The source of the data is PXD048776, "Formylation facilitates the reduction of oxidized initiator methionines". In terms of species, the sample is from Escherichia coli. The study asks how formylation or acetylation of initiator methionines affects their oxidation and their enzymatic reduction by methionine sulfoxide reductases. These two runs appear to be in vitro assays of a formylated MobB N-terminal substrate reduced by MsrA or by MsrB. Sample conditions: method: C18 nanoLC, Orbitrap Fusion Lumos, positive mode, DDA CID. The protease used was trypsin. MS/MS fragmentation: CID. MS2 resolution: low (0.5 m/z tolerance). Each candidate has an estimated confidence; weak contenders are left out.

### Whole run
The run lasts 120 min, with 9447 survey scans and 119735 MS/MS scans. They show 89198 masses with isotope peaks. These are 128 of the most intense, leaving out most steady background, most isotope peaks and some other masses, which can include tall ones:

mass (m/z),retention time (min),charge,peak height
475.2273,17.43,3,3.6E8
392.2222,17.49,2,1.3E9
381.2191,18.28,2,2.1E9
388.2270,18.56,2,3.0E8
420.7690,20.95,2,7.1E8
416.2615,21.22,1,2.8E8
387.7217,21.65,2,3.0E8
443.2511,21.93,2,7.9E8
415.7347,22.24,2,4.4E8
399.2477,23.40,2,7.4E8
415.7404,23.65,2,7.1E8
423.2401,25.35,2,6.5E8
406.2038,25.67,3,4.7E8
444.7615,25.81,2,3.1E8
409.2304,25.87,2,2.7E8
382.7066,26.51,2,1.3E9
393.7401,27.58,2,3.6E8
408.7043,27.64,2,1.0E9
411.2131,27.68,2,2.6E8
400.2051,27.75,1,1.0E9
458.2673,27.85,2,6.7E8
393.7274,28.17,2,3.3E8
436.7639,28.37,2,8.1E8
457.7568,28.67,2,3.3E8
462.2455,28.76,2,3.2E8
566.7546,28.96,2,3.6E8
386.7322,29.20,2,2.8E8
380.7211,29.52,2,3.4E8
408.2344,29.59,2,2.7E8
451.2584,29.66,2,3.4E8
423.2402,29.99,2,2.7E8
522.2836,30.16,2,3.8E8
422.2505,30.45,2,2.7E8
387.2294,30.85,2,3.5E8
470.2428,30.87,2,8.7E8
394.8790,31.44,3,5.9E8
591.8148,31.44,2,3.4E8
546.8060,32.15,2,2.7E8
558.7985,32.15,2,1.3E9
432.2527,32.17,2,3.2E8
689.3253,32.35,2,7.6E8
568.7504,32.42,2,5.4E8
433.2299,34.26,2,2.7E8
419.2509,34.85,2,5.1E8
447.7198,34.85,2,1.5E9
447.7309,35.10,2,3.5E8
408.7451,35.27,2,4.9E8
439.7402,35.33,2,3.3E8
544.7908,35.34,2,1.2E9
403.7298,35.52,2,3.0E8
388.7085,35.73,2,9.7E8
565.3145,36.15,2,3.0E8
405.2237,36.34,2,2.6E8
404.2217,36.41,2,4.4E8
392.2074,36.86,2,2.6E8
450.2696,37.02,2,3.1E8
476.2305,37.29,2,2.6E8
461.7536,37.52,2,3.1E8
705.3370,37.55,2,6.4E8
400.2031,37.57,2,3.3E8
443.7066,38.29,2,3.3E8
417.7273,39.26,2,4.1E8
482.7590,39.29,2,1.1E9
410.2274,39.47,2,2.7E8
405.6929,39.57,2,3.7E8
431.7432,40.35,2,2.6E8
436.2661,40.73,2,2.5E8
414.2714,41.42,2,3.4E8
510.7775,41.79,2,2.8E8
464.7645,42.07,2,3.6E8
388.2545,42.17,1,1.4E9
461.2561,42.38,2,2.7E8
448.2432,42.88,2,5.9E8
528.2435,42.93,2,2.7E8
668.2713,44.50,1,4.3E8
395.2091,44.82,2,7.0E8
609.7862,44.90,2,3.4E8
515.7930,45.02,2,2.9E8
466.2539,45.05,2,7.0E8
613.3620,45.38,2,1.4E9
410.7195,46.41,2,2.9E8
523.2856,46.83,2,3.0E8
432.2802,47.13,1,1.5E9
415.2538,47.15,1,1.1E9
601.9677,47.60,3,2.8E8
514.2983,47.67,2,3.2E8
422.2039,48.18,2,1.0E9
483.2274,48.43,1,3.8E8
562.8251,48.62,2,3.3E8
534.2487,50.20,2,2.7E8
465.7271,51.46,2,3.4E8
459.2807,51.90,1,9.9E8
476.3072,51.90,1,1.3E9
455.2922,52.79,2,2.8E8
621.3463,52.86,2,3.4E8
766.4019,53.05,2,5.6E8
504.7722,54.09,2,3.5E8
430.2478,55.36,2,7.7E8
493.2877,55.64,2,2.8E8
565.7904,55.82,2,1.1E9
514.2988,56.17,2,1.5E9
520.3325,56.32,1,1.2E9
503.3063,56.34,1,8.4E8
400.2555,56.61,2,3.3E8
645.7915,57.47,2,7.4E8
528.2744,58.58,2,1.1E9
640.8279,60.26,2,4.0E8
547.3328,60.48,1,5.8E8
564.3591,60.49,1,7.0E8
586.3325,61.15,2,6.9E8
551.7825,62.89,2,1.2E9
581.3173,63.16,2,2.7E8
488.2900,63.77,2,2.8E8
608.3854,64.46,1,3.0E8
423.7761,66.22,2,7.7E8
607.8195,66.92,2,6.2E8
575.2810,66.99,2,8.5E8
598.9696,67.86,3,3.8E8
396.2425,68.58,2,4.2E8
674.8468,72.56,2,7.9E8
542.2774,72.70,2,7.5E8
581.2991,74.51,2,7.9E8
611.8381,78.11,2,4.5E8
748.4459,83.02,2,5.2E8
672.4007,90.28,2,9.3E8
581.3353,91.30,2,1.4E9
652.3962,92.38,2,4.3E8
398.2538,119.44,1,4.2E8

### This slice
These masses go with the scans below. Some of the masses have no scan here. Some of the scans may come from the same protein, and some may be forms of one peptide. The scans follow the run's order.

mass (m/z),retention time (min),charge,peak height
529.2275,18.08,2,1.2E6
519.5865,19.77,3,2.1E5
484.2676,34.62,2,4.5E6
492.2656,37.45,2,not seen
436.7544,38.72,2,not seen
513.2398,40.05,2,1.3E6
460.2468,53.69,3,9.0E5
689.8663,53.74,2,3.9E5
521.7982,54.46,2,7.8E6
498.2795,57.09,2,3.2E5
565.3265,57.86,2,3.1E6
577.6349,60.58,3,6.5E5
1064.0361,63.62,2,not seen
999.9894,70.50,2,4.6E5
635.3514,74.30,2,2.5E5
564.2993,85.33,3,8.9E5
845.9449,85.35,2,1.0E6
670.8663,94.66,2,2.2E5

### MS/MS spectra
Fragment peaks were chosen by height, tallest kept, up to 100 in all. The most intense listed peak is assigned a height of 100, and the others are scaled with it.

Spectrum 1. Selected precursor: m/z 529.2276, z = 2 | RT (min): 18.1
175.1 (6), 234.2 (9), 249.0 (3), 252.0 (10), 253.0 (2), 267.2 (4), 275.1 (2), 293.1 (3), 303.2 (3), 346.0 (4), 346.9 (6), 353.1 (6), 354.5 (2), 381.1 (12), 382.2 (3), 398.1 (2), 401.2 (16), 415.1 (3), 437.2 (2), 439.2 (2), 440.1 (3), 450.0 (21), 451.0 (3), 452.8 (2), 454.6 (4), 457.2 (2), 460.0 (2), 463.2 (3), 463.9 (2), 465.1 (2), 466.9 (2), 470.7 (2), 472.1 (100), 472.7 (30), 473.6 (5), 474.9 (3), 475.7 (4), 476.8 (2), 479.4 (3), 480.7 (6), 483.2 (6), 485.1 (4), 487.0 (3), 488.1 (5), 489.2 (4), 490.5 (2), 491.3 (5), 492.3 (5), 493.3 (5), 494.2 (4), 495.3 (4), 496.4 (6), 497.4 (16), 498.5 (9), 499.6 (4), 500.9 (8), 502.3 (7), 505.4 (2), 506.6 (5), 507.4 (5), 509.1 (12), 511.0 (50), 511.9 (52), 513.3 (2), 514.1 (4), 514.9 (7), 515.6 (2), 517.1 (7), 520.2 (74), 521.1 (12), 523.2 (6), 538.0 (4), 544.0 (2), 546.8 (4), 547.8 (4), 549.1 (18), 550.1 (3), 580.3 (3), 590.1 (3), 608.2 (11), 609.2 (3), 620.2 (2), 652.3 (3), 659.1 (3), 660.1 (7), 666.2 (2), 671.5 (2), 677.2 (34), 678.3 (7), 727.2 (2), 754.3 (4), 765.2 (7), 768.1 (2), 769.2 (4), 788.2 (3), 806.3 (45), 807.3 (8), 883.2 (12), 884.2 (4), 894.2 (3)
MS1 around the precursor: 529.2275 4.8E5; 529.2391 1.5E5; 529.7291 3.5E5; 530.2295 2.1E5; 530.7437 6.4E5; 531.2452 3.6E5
Best match: GGHEQVC[Carbamidomethyl]DR (99%)
From: Uncharacterized protein YchH (ychH, P0AB51)
Fragment ions: 175.1: y1; 450.0: y3; 549.1: y4; 677.2: y5; 806.3: y6; 472.1: y7^2+; 252.0: b3; 381.1: b4; 509.1: b5; 608.2: b6; 883.2: b8; 660.1: y5-NH3; 788.2: y6-H2O; 520.2: p-H2O^2+; 382.2: b4 isotope; 451.0: y3 isotope; 550.1: y4 isotope; 609.2: b6 isotope; 678.3: y5 isotope; 807.3: y6 isotope; 884.2: b8 isotope

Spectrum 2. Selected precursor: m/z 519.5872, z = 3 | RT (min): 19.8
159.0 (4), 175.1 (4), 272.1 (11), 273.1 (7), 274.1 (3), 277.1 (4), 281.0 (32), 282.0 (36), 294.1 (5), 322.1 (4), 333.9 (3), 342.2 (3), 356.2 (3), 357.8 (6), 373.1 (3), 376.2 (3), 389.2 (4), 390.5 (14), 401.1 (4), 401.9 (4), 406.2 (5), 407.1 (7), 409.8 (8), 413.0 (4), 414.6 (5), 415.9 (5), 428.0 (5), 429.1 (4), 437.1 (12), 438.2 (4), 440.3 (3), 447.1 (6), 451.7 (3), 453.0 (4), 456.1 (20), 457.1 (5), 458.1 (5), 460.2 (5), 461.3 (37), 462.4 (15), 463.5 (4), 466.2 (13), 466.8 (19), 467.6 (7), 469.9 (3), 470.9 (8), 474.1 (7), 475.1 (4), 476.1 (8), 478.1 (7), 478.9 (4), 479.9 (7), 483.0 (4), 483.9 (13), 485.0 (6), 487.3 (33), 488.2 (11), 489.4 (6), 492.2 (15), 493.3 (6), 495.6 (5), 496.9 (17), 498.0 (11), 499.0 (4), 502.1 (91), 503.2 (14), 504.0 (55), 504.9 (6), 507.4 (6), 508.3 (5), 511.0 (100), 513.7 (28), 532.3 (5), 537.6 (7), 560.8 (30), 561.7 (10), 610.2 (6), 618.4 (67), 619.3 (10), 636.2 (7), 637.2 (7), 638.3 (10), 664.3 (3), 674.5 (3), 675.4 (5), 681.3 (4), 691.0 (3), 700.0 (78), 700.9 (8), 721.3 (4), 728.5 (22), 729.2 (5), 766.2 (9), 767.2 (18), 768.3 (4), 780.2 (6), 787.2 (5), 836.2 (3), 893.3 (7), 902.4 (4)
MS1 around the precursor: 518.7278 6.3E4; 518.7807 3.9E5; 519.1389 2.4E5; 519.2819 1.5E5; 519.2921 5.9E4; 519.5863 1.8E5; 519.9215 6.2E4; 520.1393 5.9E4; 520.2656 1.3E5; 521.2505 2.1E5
Best match: TGYDGAAPPKGETHR (98%)
From: UPF0098 protein YbhB (ybhB, P12994)
Fragment ions: 175.1: y1; 461.3: y8^2+; 496.9: y9^2+; 560.8: y11^2+; 618.4: y12^2+; 700.0: y13^2+; 728.5: y14^2+; 159.0: b2; 322.1: b3; 437.1: b4; 636.2: b7; 476.1: b5-H2O; 470.9: b10-H2O^2+; 466.2: a5; 513.7: p-H2O^3+; 438.2: b4 isotope

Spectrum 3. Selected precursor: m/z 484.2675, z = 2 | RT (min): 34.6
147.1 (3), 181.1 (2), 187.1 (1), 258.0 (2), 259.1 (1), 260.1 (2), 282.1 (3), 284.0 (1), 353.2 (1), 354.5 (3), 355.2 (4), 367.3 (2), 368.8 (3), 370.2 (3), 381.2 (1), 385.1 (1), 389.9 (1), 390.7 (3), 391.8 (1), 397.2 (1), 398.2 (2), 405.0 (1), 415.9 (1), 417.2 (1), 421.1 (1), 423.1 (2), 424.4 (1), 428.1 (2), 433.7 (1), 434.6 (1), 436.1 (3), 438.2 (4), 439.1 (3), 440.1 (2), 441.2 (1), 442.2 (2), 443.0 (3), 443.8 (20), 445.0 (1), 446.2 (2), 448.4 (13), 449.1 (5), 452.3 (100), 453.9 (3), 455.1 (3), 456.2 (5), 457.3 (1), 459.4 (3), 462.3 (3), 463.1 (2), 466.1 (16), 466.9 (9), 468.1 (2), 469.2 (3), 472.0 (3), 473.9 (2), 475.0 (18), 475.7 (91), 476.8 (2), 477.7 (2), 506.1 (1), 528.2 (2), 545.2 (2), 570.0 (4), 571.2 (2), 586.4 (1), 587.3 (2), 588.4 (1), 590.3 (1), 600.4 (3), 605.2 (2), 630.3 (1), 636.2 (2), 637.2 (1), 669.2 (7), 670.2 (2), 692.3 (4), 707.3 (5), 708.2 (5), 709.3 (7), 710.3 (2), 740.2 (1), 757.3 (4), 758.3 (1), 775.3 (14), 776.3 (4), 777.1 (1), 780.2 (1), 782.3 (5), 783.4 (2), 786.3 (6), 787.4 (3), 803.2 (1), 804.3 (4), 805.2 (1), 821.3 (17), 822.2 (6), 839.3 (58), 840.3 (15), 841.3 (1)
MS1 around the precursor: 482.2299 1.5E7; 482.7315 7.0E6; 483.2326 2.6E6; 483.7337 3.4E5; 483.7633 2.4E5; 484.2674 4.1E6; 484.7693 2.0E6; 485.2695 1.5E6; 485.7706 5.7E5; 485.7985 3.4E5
Best match: KGIVM[Oxidation]FEK (99%)
From: Iron-sulfur cluster carrier protein (mrp, P0AF08)
Fragment ions: 147.1: y1; 423.1: y3; 669.2: y5; 782.3: y6; 839.3: y7; 398.2: b4; 692.3: b6; 821.3: b7; 282.1: b3-NH3; 804.3: b7-NH3; 370.2: a4; 475.0: p-H2O^2+; 670.2: y5 isotope; 783.4: y6 isotope; 805.2: b7-NH3 isotope; 840.3: y7 isotope

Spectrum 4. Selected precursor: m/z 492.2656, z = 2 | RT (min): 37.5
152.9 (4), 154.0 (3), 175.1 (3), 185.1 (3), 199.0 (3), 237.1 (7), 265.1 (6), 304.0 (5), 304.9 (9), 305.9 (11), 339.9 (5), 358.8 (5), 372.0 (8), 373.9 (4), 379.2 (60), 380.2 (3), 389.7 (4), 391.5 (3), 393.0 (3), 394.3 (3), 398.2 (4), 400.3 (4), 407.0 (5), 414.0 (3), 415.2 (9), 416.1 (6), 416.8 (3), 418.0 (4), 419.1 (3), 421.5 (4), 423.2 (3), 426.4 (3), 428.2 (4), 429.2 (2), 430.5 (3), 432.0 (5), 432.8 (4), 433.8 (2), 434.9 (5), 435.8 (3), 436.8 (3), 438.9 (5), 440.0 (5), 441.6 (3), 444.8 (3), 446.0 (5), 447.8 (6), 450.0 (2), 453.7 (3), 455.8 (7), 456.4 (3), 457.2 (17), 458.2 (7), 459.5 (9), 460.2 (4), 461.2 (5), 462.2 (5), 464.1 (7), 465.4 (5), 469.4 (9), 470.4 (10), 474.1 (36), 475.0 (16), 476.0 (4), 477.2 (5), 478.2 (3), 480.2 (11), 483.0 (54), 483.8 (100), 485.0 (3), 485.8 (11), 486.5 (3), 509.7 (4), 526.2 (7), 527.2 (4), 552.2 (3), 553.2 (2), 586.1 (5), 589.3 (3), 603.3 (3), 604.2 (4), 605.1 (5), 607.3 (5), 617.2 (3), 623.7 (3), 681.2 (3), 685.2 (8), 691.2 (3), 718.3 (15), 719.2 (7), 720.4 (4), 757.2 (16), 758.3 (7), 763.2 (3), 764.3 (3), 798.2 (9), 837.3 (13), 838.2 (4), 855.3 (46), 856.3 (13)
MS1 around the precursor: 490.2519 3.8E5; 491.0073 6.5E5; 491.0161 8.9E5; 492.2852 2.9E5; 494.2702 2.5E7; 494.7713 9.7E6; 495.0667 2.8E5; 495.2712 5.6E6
Relative to scan 3, this peptide measures about 16.00 Da heavier. Recurring here: scan 3's b4 and y3. Moved by the same mass: that scan's b7 to 837.3, y5 to 685.2, y6 to 798.2, y7 to 855.3.
Best match: KGIVM[Dioxidation]FEK (90%)
From: Iron-sulfur cluster carrier protein (mrp, P0AF08)
Fragment ions: 423.2: y3; 586.1: y4; 685.2: y5; 798.2: y6; 855.3: y7; 398.2: b4; 837.3: b7; 691.2: b6-NH3; 483.0: p-H2O^2+; 856.3: y7 isotope

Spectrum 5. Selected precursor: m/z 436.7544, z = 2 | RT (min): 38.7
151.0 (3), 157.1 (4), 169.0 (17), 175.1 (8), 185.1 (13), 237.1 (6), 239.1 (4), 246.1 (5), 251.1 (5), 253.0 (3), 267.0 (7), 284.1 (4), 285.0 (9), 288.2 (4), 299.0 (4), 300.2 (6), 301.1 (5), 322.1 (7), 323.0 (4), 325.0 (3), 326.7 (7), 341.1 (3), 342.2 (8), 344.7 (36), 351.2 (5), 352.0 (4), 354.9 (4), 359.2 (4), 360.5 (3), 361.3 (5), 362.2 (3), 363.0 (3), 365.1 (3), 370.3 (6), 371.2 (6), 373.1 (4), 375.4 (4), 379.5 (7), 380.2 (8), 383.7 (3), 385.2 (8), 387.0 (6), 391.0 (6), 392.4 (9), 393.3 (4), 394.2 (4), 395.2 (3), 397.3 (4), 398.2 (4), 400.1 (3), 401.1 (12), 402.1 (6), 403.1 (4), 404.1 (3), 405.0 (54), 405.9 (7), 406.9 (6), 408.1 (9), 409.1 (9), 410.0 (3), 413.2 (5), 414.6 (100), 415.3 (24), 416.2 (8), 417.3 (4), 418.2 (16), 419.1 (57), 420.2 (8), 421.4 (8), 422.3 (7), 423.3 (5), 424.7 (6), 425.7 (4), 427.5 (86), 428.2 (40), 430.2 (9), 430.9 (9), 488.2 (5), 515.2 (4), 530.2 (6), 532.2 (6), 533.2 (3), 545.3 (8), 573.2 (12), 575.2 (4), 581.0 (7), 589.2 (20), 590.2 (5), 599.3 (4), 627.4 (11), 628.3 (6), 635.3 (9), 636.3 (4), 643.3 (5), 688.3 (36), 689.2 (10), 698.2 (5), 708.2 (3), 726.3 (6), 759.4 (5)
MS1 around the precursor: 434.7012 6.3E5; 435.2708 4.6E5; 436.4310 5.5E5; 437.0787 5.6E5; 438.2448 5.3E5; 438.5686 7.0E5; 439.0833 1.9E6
Best match: LAVGM[Oxidation]PIR (99%)
From: Lipophilic envelope-spanning tunnel protein B (letB, P76272)
Fragment ions: 175.1: y1; 288.2: y2; 385.2: y3; 589.2: y5; 688.3: y6; 344.7: y6^2+; 759.4: y7; 185.1: b2; 284.1: b3; 341.1: b4; 488.2: b5; 698.2: b7; 427.5: p-H2O^2+; 590.2: y5 isotope; 689.2: y6 isotope

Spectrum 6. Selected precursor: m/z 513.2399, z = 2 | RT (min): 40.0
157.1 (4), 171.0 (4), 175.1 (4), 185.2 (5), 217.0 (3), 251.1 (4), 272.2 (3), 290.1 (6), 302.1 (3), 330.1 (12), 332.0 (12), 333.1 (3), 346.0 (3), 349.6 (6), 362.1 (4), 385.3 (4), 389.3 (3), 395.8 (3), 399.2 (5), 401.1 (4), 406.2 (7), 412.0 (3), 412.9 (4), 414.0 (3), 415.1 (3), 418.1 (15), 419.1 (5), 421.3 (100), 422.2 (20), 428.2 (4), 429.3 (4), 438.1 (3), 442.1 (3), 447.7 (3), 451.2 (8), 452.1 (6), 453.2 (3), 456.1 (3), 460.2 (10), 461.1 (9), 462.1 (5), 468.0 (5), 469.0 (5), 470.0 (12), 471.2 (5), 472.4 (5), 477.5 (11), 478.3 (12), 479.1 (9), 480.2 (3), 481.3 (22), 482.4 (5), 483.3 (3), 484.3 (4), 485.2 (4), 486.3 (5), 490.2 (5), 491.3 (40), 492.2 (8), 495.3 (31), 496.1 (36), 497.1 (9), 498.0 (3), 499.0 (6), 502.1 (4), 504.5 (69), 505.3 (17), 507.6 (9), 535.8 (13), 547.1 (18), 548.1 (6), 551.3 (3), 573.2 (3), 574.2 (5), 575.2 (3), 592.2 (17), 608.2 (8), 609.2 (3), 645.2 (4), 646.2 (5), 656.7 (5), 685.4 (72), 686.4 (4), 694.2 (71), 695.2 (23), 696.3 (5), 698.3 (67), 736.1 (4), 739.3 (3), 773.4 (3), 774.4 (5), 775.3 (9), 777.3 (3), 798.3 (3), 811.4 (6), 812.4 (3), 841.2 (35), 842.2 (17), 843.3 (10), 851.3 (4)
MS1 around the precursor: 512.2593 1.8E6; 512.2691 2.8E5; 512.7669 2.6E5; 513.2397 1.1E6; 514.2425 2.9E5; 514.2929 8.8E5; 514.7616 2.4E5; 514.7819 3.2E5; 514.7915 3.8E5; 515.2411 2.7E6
Best match: ALM[Oxidation]FEQDR (99%)
From: Nucleoid occlusion factor SlmA (slmA, Q8X580)
Fragment ions: 175.1: y1; 290.1: y2; 418.1: y3; 547.1: y4; 694.2: y5; 841.2: y6; 421.3: y6^2+; 332.0: b3; 608.2: b5; 851.3: b7; 401.1: y3-NH3; 451.2: a4; 504.5: p-H2O^2+; 419.1: y3 isotope; 548.1: y4 isotope; 609.2: b5 isotope; 695.2: y5 isotope; 842.2: y6 isotope

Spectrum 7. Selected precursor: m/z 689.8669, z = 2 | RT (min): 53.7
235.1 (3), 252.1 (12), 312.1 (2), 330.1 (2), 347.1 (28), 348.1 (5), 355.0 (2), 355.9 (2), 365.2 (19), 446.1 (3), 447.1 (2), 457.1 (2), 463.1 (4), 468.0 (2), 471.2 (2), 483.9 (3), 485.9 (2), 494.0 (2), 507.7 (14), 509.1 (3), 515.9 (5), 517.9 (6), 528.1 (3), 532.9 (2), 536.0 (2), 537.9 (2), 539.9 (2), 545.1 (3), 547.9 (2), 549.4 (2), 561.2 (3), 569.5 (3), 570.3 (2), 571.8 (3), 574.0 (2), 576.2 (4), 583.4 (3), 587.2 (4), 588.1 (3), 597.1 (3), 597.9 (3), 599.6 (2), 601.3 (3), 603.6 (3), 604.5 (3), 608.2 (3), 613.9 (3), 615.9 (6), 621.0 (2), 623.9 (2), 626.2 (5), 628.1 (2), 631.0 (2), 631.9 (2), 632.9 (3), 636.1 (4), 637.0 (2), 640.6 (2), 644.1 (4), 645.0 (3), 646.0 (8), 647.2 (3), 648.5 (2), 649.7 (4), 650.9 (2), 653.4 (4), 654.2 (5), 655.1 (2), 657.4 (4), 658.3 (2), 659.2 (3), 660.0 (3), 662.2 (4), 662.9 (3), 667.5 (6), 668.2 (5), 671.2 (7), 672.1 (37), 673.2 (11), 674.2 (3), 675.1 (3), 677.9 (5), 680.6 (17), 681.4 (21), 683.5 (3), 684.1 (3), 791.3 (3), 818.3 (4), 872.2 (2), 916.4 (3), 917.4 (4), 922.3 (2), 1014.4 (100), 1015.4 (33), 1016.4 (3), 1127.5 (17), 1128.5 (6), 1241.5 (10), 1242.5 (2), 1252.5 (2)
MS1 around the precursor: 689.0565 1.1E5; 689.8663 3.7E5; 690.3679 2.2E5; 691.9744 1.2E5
Best match: HNIPVELIQC[Carbamidomethyl]R (99%)
From: PTS system galactitol-specific EIIB component (gatB, P37188)
Fragment ions: 463.1: y3; 576.2: y4; 818.3: y6; 917.4: y7; 1014.4: y8; 507.7: y8^2+; 1127.5: y9; 1241.5: y10; 252.1: b2; 365.2: b3; 561.2: b5; 916.4: b8; 235.1: b2-NH3; 347.1: b3-H2O; 680.6: p-H2O^2+; 1015.4: y8 isotope; 1128.5: y9 isotope; 1242.5: y10 isotope

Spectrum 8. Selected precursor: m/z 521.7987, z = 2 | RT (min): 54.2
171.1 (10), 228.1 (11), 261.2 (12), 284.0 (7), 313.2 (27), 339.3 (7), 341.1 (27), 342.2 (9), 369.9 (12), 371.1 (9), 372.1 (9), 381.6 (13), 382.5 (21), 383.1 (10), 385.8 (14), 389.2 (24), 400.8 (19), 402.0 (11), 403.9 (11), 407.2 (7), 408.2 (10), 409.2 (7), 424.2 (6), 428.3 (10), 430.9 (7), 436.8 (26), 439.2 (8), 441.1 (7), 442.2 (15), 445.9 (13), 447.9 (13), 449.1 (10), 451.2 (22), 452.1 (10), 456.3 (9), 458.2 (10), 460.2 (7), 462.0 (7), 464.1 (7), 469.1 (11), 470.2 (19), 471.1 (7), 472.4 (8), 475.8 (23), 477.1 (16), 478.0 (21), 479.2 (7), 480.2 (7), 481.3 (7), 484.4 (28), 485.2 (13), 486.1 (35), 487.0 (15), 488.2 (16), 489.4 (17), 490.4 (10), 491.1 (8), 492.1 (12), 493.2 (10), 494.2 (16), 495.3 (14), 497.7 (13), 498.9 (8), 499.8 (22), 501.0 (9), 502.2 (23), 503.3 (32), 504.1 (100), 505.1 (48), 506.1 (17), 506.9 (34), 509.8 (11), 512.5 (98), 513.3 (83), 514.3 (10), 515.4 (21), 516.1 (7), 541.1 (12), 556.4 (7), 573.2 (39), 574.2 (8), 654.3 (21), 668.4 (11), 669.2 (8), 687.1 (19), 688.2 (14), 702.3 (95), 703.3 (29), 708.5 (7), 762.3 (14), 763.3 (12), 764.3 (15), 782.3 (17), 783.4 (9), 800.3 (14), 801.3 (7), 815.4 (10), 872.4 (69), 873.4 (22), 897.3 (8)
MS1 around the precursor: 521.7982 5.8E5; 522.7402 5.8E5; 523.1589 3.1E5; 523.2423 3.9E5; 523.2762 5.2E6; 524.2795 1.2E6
Best match: GIGIEALQNK (99%)
From: PTS system galactitol-specific EIIB component (gatB, P37188)
Fragment ions: 261.2: y2; 389.2: y3; 502.2: y4; 573.2: y5; 702.3: y6; 815.4: y7; 872.4: y8; 228.1: b3; 341.1: b4; 470.2: b5; 541.1: b6; 654.3: b7; 782.3: b8; 372.1: y3-NH3; 764.3: b8-H2O; 512.5: p-H2O^2+; 471.1: b5 isotope; 574.2: y5 isotope; 703.3: y6 isotope; 783.4: b8 isotope; 873.4: y8 isotope

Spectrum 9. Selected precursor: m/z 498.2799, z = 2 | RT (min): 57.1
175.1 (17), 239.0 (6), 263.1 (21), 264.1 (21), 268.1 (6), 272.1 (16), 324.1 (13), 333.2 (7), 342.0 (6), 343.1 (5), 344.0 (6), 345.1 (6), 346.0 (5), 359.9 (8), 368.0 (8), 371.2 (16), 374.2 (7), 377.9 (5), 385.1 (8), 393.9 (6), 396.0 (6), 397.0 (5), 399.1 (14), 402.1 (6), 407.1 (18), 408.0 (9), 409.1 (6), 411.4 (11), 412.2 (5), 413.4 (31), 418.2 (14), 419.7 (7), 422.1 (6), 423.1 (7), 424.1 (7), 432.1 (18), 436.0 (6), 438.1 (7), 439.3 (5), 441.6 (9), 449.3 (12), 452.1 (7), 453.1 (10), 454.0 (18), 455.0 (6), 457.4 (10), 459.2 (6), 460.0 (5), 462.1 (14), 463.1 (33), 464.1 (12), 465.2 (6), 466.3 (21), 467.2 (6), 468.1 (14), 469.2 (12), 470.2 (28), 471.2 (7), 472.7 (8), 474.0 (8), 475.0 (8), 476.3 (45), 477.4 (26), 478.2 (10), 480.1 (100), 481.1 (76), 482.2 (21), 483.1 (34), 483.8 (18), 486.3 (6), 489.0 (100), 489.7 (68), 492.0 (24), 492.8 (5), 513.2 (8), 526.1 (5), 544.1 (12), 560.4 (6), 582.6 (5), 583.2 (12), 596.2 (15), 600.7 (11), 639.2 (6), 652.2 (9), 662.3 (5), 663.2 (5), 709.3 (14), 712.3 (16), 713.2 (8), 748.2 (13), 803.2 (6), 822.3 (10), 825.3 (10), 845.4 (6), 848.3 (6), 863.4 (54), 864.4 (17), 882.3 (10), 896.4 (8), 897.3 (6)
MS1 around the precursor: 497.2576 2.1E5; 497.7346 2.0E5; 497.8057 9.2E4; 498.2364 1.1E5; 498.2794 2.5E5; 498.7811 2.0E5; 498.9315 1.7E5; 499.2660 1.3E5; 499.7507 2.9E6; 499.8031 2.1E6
Best match: LGIELHTVN (99%)
From: tRNA-specific 2-thiouridylase MnmA (mnmA, Q8X735)
Fragment ions: 333.2: y3; 470.2: y4; 583.2: y5; 712.3: y6; 825.3: y7; 882.3: y8; 663.2: b6; 863.4: b8; 845.4: b8-H2O; 413.4: y7^2+ or b4; 489.0: p-H2O^2+; 471.2: y4 isotope; 713.2: y6 isotope; 864.4: b8 isotope

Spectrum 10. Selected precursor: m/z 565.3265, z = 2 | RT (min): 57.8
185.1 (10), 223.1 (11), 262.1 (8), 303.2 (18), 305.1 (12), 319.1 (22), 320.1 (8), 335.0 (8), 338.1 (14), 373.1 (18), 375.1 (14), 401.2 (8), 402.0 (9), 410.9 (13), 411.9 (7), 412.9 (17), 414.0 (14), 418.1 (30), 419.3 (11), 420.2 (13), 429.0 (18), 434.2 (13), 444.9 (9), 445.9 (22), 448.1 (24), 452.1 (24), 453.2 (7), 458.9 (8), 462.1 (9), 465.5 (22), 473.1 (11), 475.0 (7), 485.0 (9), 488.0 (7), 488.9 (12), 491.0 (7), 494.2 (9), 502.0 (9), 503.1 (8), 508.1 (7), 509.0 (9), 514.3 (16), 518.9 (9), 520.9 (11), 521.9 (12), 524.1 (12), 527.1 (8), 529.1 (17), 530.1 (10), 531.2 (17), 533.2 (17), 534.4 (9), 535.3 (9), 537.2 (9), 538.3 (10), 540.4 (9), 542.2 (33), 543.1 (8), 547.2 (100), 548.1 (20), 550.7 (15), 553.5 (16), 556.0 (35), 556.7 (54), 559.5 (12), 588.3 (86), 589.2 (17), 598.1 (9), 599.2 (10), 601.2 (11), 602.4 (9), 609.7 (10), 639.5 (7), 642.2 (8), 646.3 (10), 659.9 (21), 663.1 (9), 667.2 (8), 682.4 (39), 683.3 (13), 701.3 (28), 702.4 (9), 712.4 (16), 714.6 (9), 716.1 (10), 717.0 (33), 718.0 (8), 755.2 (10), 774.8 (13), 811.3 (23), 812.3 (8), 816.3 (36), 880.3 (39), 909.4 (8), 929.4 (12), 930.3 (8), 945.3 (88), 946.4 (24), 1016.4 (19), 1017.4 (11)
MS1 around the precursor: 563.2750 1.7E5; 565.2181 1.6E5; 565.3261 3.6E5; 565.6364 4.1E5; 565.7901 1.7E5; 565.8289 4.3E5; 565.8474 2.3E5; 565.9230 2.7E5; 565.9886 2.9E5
Best match: IAEDLGLVTAK (99%)
From: tRNA-specific 2-thiouridylase MnmA (mnmA, Q8X735)
Fragment ions: 319.1: y3; 418.1: y4; 531.2: y5; 588.3: y6; 701.3: y7; 816.3: y8; 945.3: y9; 473.1: y9^2+; 1016.4: y10; 185.1: b2; 429.0: b4; 542.2: b5; 599.2: b6; 811.3: b8; 524.1: b5-H2O; 556.7: p-H2O^2+; 419.3: y4 isotope; 543.1: b5 isotope; 589.2: y6 isotope; 702.4: y7 isotope; 812.3: b8 isotope; 946.4: y9 isotope; 1017.4: y10 isotope

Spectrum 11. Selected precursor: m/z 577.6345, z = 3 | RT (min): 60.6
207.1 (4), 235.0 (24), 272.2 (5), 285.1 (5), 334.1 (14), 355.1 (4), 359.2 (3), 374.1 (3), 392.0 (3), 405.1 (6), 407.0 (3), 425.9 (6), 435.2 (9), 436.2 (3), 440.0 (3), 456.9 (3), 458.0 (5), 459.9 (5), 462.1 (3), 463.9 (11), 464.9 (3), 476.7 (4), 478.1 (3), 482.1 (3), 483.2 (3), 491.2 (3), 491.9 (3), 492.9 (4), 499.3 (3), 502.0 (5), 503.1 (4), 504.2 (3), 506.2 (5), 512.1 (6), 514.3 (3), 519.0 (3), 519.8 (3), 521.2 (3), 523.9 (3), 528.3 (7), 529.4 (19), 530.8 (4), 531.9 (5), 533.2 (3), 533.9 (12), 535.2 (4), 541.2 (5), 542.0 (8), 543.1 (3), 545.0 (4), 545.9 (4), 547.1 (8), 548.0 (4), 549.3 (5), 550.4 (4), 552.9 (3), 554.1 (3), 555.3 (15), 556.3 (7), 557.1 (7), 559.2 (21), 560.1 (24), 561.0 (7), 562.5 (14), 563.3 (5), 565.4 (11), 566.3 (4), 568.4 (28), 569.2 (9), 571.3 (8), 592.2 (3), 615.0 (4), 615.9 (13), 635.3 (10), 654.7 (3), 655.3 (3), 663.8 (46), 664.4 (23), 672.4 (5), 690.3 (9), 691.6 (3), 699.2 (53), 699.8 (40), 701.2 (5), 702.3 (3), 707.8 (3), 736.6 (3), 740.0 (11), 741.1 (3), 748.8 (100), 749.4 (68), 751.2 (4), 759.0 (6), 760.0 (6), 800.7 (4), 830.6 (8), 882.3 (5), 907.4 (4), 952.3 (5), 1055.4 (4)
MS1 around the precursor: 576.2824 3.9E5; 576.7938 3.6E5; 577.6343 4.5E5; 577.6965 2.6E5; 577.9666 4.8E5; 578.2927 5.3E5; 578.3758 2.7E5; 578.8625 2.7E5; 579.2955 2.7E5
Best match: AM[Dioxidation]VAGTLANFQHPTLK (90%)
From: Iron-sulfur cluster carrier protein (mrp, P0AF08)
Fragment ions: 635.3: y11^2+; 663.8: y12^2+; 699.2: y13^2+; 748.8: y14^2+; 830.6: y15^2+; 235.0: b2; 334.1: b3; 405.1: b4; 690.3: y13-H2O^2+; 740.0: y14-H2O^2+; 560.1: b11-H2O^2+

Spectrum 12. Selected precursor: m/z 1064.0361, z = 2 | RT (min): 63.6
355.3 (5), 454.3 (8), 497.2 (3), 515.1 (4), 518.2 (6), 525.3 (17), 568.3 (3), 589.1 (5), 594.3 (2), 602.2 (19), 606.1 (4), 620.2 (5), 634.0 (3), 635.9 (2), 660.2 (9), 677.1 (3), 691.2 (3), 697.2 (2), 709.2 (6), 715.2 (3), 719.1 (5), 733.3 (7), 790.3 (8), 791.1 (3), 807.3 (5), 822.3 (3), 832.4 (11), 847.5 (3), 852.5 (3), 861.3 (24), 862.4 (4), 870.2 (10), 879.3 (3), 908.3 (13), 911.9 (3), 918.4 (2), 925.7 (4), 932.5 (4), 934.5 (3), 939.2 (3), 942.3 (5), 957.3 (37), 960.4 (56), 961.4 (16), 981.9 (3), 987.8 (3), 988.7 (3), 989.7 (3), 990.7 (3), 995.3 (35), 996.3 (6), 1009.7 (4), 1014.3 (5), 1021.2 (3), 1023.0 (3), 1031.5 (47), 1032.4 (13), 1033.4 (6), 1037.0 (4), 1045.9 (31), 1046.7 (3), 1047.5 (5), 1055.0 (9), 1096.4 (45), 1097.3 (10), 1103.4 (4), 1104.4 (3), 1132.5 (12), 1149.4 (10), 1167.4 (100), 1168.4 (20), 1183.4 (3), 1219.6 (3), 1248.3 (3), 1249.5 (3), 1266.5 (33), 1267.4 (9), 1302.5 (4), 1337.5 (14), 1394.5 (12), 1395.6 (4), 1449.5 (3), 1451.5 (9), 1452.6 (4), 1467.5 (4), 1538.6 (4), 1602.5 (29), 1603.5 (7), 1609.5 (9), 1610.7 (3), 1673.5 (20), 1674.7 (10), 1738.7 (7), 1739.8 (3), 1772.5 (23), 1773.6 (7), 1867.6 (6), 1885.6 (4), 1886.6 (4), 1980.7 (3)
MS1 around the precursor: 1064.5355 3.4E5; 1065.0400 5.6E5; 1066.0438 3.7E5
Best match: KIIVAC[Trioxidation]GGAVATSTM[Oxidation]AAEEIK (90%)
From: PTS system galactitol-specific EIIB component (gatB, P37188)
Fragment ions: 518.2: y4; 589.1: y5; 660.2: y6; 807.3: y7; 908.3: y8; 995.3: y9; 1096.4: y10; 1167.4: y11; 1266.5: y12; 1337.5: y13; 1394.5: y14; 1451.5: y15; 1602.5: y16; 1673.5: y17; 1772.5: y18; 355.3: b3; 454.3: b4; 525.3: b5; 733.3: b7; 790.3: b8; 861.3: b9; 960.4: b10; 1031.5: b11; 1132.5: b12; 1219.6: b13; 1467.5: b15; 1538.6: b16; 1609.5: b17; 1738.7: b18; 870.2: b18^2+; 1149.4: y11-H2O; 715.2: b7-H2O; 1302.5: b14-H2O; 1449.5: b15-H2O; 497.2: a5; 1055.0: p-H2O^2+; 862.4: b9 isotope; 961.4: b10 isotope; 996.3: y9 isotope; 1032.4: b11 isotope; 1097.3: y10 isotope; 1168.4: y11 isotope; 1267.4: y12 isotope; 1395.6: y14 isotope; 1452.6: y15 isotope; 1603.5: y16 isotope; 1610.7: b17 isotope; 1674.7: y17 isotope; 1739.8: b18 isotope; 1773.6: y18 isotope

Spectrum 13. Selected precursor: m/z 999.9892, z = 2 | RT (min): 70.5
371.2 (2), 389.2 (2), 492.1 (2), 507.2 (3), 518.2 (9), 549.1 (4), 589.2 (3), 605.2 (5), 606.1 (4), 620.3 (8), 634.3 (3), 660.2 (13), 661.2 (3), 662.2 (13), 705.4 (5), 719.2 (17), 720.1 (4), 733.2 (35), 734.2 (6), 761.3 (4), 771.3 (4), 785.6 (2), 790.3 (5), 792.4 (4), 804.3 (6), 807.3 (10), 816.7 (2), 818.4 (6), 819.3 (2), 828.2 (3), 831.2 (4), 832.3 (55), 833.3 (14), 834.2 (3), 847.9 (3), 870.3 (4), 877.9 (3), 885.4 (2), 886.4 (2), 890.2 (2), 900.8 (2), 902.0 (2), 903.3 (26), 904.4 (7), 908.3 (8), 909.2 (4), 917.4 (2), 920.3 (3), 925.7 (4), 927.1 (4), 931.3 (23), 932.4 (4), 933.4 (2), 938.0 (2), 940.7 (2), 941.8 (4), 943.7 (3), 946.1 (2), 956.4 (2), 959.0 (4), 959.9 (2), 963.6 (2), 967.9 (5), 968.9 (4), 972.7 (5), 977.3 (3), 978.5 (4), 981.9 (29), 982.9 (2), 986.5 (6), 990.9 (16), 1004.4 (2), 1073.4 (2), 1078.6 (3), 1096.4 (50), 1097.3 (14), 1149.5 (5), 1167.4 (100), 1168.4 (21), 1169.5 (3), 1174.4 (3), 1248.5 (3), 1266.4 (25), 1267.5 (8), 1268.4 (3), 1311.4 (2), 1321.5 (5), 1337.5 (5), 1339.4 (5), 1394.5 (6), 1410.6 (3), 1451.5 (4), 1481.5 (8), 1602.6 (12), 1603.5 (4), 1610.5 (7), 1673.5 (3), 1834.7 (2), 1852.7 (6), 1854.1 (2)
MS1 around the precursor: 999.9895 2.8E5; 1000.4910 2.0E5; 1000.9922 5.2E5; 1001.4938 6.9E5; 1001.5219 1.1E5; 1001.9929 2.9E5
Compared with scan 12, this peptide measures about 128.09 Da lighter. Recurring here: that scan's y10, y11, y12, y13, y14, y15, y16 and y17. Shifted by that mass: scan 12's b7 to 605.2 (b6 here), b8 to 662.2 (b7 here), b9 to 733.2 (b8 here), b10 to 832.3 (b9 here), b11 to 903.3 (b10 here).
Best match: IIVAC[Trioxidation]GGAVATSTM[Oxidation]AAEEIK (90%)
From: PTS system galactitol-specific EIIB component (gatB, P37188)
Fragment ions: 389.2: y3; 518.2: y4; 589.2: y5; 660.2: y6; 807.3: y7; 908.3: y8; 1096.4: y10; 1167.4: y11; 1266.4: y12; 1337.5: y13; 1394.5: y14; 1451.5: y15; 1602.6: y16; 1673.5: y17; 605.2: b6; 662.2: b7; 733.2: b8; 832.3: b9; 903.3: b10; 1004.4: b11; 1339.4: b14; 1410.6: b15; 1481.5: b16; 1852.7: b19; 371.2: y3-H2O; 790.3: y7-NH3; 977.3: y9-H2O; 1248.5: y12-H2O; 885.4: b10-H2O; 1073.4: b12-H2O; 1174.4: b13-H2O; 1321.5: b14-H2O; 1834.7: b19-H2O; 804.3: a9; 990.9: p-H2O^2+; 661.2: y6 isotope; 734.2: b8 isotope; 833.3: b9 isotope; 904.4: b10 isotope; 909.2: y8 isotope; 1097.3: y10 isotope; 1168.4: y11 isotope; 1267.5: y12 isotope; 1603.5: y16 isotope

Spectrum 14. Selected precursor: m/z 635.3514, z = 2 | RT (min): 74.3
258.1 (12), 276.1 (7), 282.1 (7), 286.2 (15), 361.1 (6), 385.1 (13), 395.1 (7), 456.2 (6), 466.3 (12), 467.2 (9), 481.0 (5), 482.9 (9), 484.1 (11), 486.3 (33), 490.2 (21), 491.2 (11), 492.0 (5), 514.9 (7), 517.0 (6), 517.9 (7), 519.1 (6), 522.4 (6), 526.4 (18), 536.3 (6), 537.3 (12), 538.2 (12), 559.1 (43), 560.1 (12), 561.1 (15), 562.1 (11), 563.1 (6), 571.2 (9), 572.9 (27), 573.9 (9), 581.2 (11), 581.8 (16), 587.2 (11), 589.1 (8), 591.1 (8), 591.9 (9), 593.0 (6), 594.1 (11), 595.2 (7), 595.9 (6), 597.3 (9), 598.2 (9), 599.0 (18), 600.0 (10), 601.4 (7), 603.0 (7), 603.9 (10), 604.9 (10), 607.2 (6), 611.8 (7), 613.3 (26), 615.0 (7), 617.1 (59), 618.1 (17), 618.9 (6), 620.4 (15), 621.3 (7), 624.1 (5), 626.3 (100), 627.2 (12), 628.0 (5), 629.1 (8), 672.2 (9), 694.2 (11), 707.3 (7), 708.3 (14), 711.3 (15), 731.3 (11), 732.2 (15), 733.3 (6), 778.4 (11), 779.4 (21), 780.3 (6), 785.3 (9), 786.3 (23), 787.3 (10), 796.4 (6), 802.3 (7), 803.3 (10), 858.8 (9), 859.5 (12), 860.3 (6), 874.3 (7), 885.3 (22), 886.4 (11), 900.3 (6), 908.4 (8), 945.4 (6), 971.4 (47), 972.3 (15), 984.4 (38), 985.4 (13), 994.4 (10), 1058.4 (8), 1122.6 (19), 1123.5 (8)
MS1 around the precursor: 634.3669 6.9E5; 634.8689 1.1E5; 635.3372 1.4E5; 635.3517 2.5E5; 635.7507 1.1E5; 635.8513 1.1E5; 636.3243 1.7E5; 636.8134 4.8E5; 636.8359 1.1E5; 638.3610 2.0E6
Best match: WVVVNLPADTR (99%)
From: UPF0098 protein YbhB (ybhB, P12994)
Fragment ions: 276.1: y2; 559.1: y5; 672.2: y6; 786.3: y7; 885.3: y8; 984.4: y9; 286.2: b2; 385.1: b3; 598.2: b5; 711.3: b6; 994.4: b9; 466.3: b4-H2O; 581.2: b5-NH3; 456.2: a4; 258.1: a2 or y2-H2O; 626.3: p-H2O^2+; 560.1: y5 isotope; 787.3: y7 isotope; 886.4: y8 isotope; 985.4: y9 isotope

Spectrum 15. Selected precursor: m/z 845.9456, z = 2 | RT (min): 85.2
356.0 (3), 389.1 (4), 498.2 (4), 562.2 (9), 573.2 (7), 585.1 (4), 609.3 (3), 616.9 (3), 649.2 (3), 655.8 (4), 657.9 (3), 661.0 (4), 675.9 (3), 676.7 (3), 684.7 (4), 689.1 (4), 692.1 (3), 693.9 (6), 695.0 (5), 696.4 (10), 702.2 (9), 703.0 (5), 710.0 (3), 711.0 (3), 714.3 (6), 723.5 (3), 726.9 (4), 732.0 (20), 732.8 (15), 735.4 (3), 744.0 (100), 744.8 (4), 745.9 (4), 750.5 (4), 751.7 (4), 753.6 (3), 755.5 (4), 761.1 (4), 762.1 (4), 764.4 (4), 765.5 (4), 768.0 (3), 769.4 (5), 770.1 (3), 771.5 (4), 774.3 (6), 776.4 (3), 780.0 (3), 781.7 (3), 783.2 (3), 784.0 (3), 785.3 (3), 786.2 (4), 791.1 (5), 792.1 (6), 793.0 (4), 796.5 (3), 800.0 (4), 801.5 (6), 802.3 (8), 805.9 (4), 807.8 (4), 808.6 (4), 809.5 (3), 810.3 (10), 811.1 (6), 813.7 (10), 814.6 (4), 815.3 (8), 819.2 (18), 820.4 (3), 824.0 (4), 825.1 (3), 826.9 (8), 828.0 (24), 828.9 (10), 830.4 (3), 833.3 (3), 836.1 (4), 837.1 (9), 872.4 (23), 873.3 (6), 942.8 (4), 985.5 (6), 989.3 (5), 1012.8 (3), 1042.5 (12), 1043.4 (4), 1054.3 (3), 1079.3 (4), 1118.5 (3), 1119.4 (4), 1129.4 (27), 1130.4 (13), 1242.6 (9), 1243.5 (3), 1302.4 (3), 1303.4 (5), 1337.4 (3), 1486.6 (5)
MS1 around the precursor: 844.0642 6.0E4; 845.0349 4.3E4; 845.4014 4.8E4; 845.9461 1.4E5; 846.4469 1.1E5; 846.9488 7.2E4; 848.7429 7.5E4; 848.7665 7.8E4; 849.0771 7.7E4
Relative to scan 8, this peptide measures about 648.29 Da heavier. Recurring here: scan 8's y3, y5, y6, y7 and y8. Shifted by that mass: scan 8's b4 to 989.3 (b10 here), b5 to 1118.5 (b11 here).
Best match: GM[Oxidation]PFISGIGIEALQNK (99%)
From: PTS system galactitol-specific EIIB component (gatB, P37188)
Fragment ions: 389.1: y3; 573.2: y5; 702.2: y6; 815.3: y7; 872.4: y8; 985.5: y9; 1042.5: y10; 1129.4: y11; 1242.6: y12; 1486.6: y14; 744.0: y14^2+; 562.2: b5; 649.2: b6; 819.2: b8; 989.3: b10; 1118.5: b11; 802.3: b8-NH3; 837.1: p-H2O^2+; 703.0: y6 isotope; 820.4: b8 isotope; 873.3: y8 isotope; 1043.4: y10 isotope; 1130.4: y11 isotope; 1243.5: y12 isotope

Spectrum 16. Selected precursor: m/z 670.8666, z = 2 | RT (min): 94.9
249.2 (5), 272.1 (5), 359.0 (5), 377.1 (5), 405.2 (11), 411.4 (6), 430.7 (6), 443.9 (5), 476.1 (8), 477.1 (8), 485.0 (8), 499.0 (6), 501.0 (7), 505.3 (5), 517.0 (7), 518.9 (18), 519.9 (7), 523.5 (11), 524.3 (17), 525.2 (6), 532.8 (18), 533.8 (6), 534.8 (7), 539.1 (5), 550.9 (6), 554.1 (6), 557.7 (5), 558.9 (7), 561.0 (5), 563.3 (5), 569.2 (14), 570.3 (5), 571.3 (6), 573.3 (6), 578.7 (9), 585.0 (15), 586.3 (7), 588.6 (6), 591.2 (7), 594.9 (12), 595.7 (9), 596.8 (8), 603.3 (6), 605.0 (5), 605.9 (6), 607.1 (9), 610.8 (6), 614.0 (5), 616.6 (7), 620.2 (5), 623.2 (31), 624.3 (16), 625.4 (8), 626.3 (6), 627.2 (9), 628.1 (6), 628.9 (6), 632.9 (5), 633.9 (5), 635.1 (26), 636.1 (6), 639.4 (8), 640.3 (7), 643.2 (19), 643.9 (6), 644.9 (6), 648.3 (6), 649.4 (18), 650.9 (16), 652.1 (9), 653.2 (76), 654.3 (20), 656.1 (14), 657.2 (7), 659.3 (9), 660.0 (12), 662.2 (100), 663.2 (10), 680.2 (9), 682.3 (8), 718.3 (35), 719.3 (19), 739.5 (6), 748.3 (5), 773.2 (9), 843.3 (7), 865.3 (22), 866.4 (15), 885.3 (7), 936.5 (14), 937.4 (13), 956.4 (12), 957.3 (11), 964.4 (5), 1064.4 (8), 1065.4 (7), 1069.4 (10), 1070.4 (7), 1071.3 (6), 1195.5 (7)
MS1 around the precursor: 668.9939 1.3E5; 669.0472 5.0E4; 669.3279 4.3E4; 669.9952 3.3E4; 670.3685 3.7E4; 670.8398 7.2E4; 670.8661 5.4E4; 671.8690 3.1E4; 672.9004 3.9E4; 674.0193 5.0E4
Best match: YLQAFPVDFIK (90%)
From: Cyclic di-GMP phosphodiesterase PdeL (pdeL, P21514)
Fragment ions: 718.3: y6; 865.3: y7; 936.5: y8; 532.8: y9^2+; 405.2: b3; 476.1: b4; 623.2: b5; 603.3: y5-H2O; 249.2: a2; 377.1: a3; 662.2: p-H2O^2+; 624.3: b5 isotope; 719.3: y6 isotope; 866.4: y7 isotope

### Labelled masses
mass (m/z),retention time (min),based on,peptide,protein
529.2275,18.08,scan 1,GGHEQVC[Carbamidomethyl]DR,ychH
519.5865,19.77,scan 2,TGYDGAAPPKGETHR,ybhB
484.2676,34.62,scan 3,KGIVM[Oxidation]FEK,mrp
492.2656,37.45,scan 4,KGIVM[Dioxidation]FEK,mrp
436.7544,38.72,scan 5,LAVGM[Oxidation]PIR,letB
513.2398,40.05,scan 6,ALM[Oxidation]FEQDR,slmA
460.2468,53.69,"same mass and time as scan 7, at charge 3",HNIPVELIQC[Carbamidomethyl]R,gatB
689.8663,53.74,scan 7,HNIPVELIQC[Carbamidomethyl]R,gatB
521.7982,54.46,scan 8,GIGIEALQNK,gatB
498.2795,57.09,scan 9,LGIELHTVN,mnmA
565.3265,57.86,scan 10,IAEDLGLVTAK,mnmA
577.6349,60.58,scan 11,AM[Dioxidation]VAGTLANFQHPTLK,mrp
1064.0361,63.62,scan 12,KIIVAC[Trioxidation]GGAVATSTM[Oxidation]AAEEIK,gatB
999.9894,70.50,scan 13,IIVAC[Trioxidation]GGAVATSTM[Oxidation]AAEEIK,gatB
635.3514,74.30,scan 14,WVVVNLPADTR,ybhB
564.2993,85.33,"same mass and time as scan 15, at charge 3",GM[Oxidation]PFISGIGIEALQNK,gatB
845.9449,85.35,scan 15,GM[Oxidation]PFISGIGIEALQNK,gatB
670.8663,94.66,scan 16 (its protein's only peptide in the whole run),YLQAFPVDFIK,pdeL (rests on one peptide)

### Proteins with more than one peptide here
- Scans 2 and 14: 2 peptides of UPF0098 protein YbhB (ybhB, P12994). These scans cover residues 64-74 and 101-115 of its 158 residues.
- Scans 3, 4 and 11: 2 peptides of Iron-sulfur cluster carrier protein (mrp, P0AF08). These scans cover residues 15-30 and 259-266 of its 369 residues.
- Scans 7, 8, 12, 13 and 15: 5 peptides of PTS system galactitol-specific EIIB component (gatB, P37188). These scans cover residues 4-24, 30-40 and 72-87 of its 94 residues.
- Scans 9 and 10: 2 peptides of tRNA-specific 2-thiouridylase MnmA (mnmA, Q8X735). These scans cover residues 65-73 and 181-191 of its 368 residues.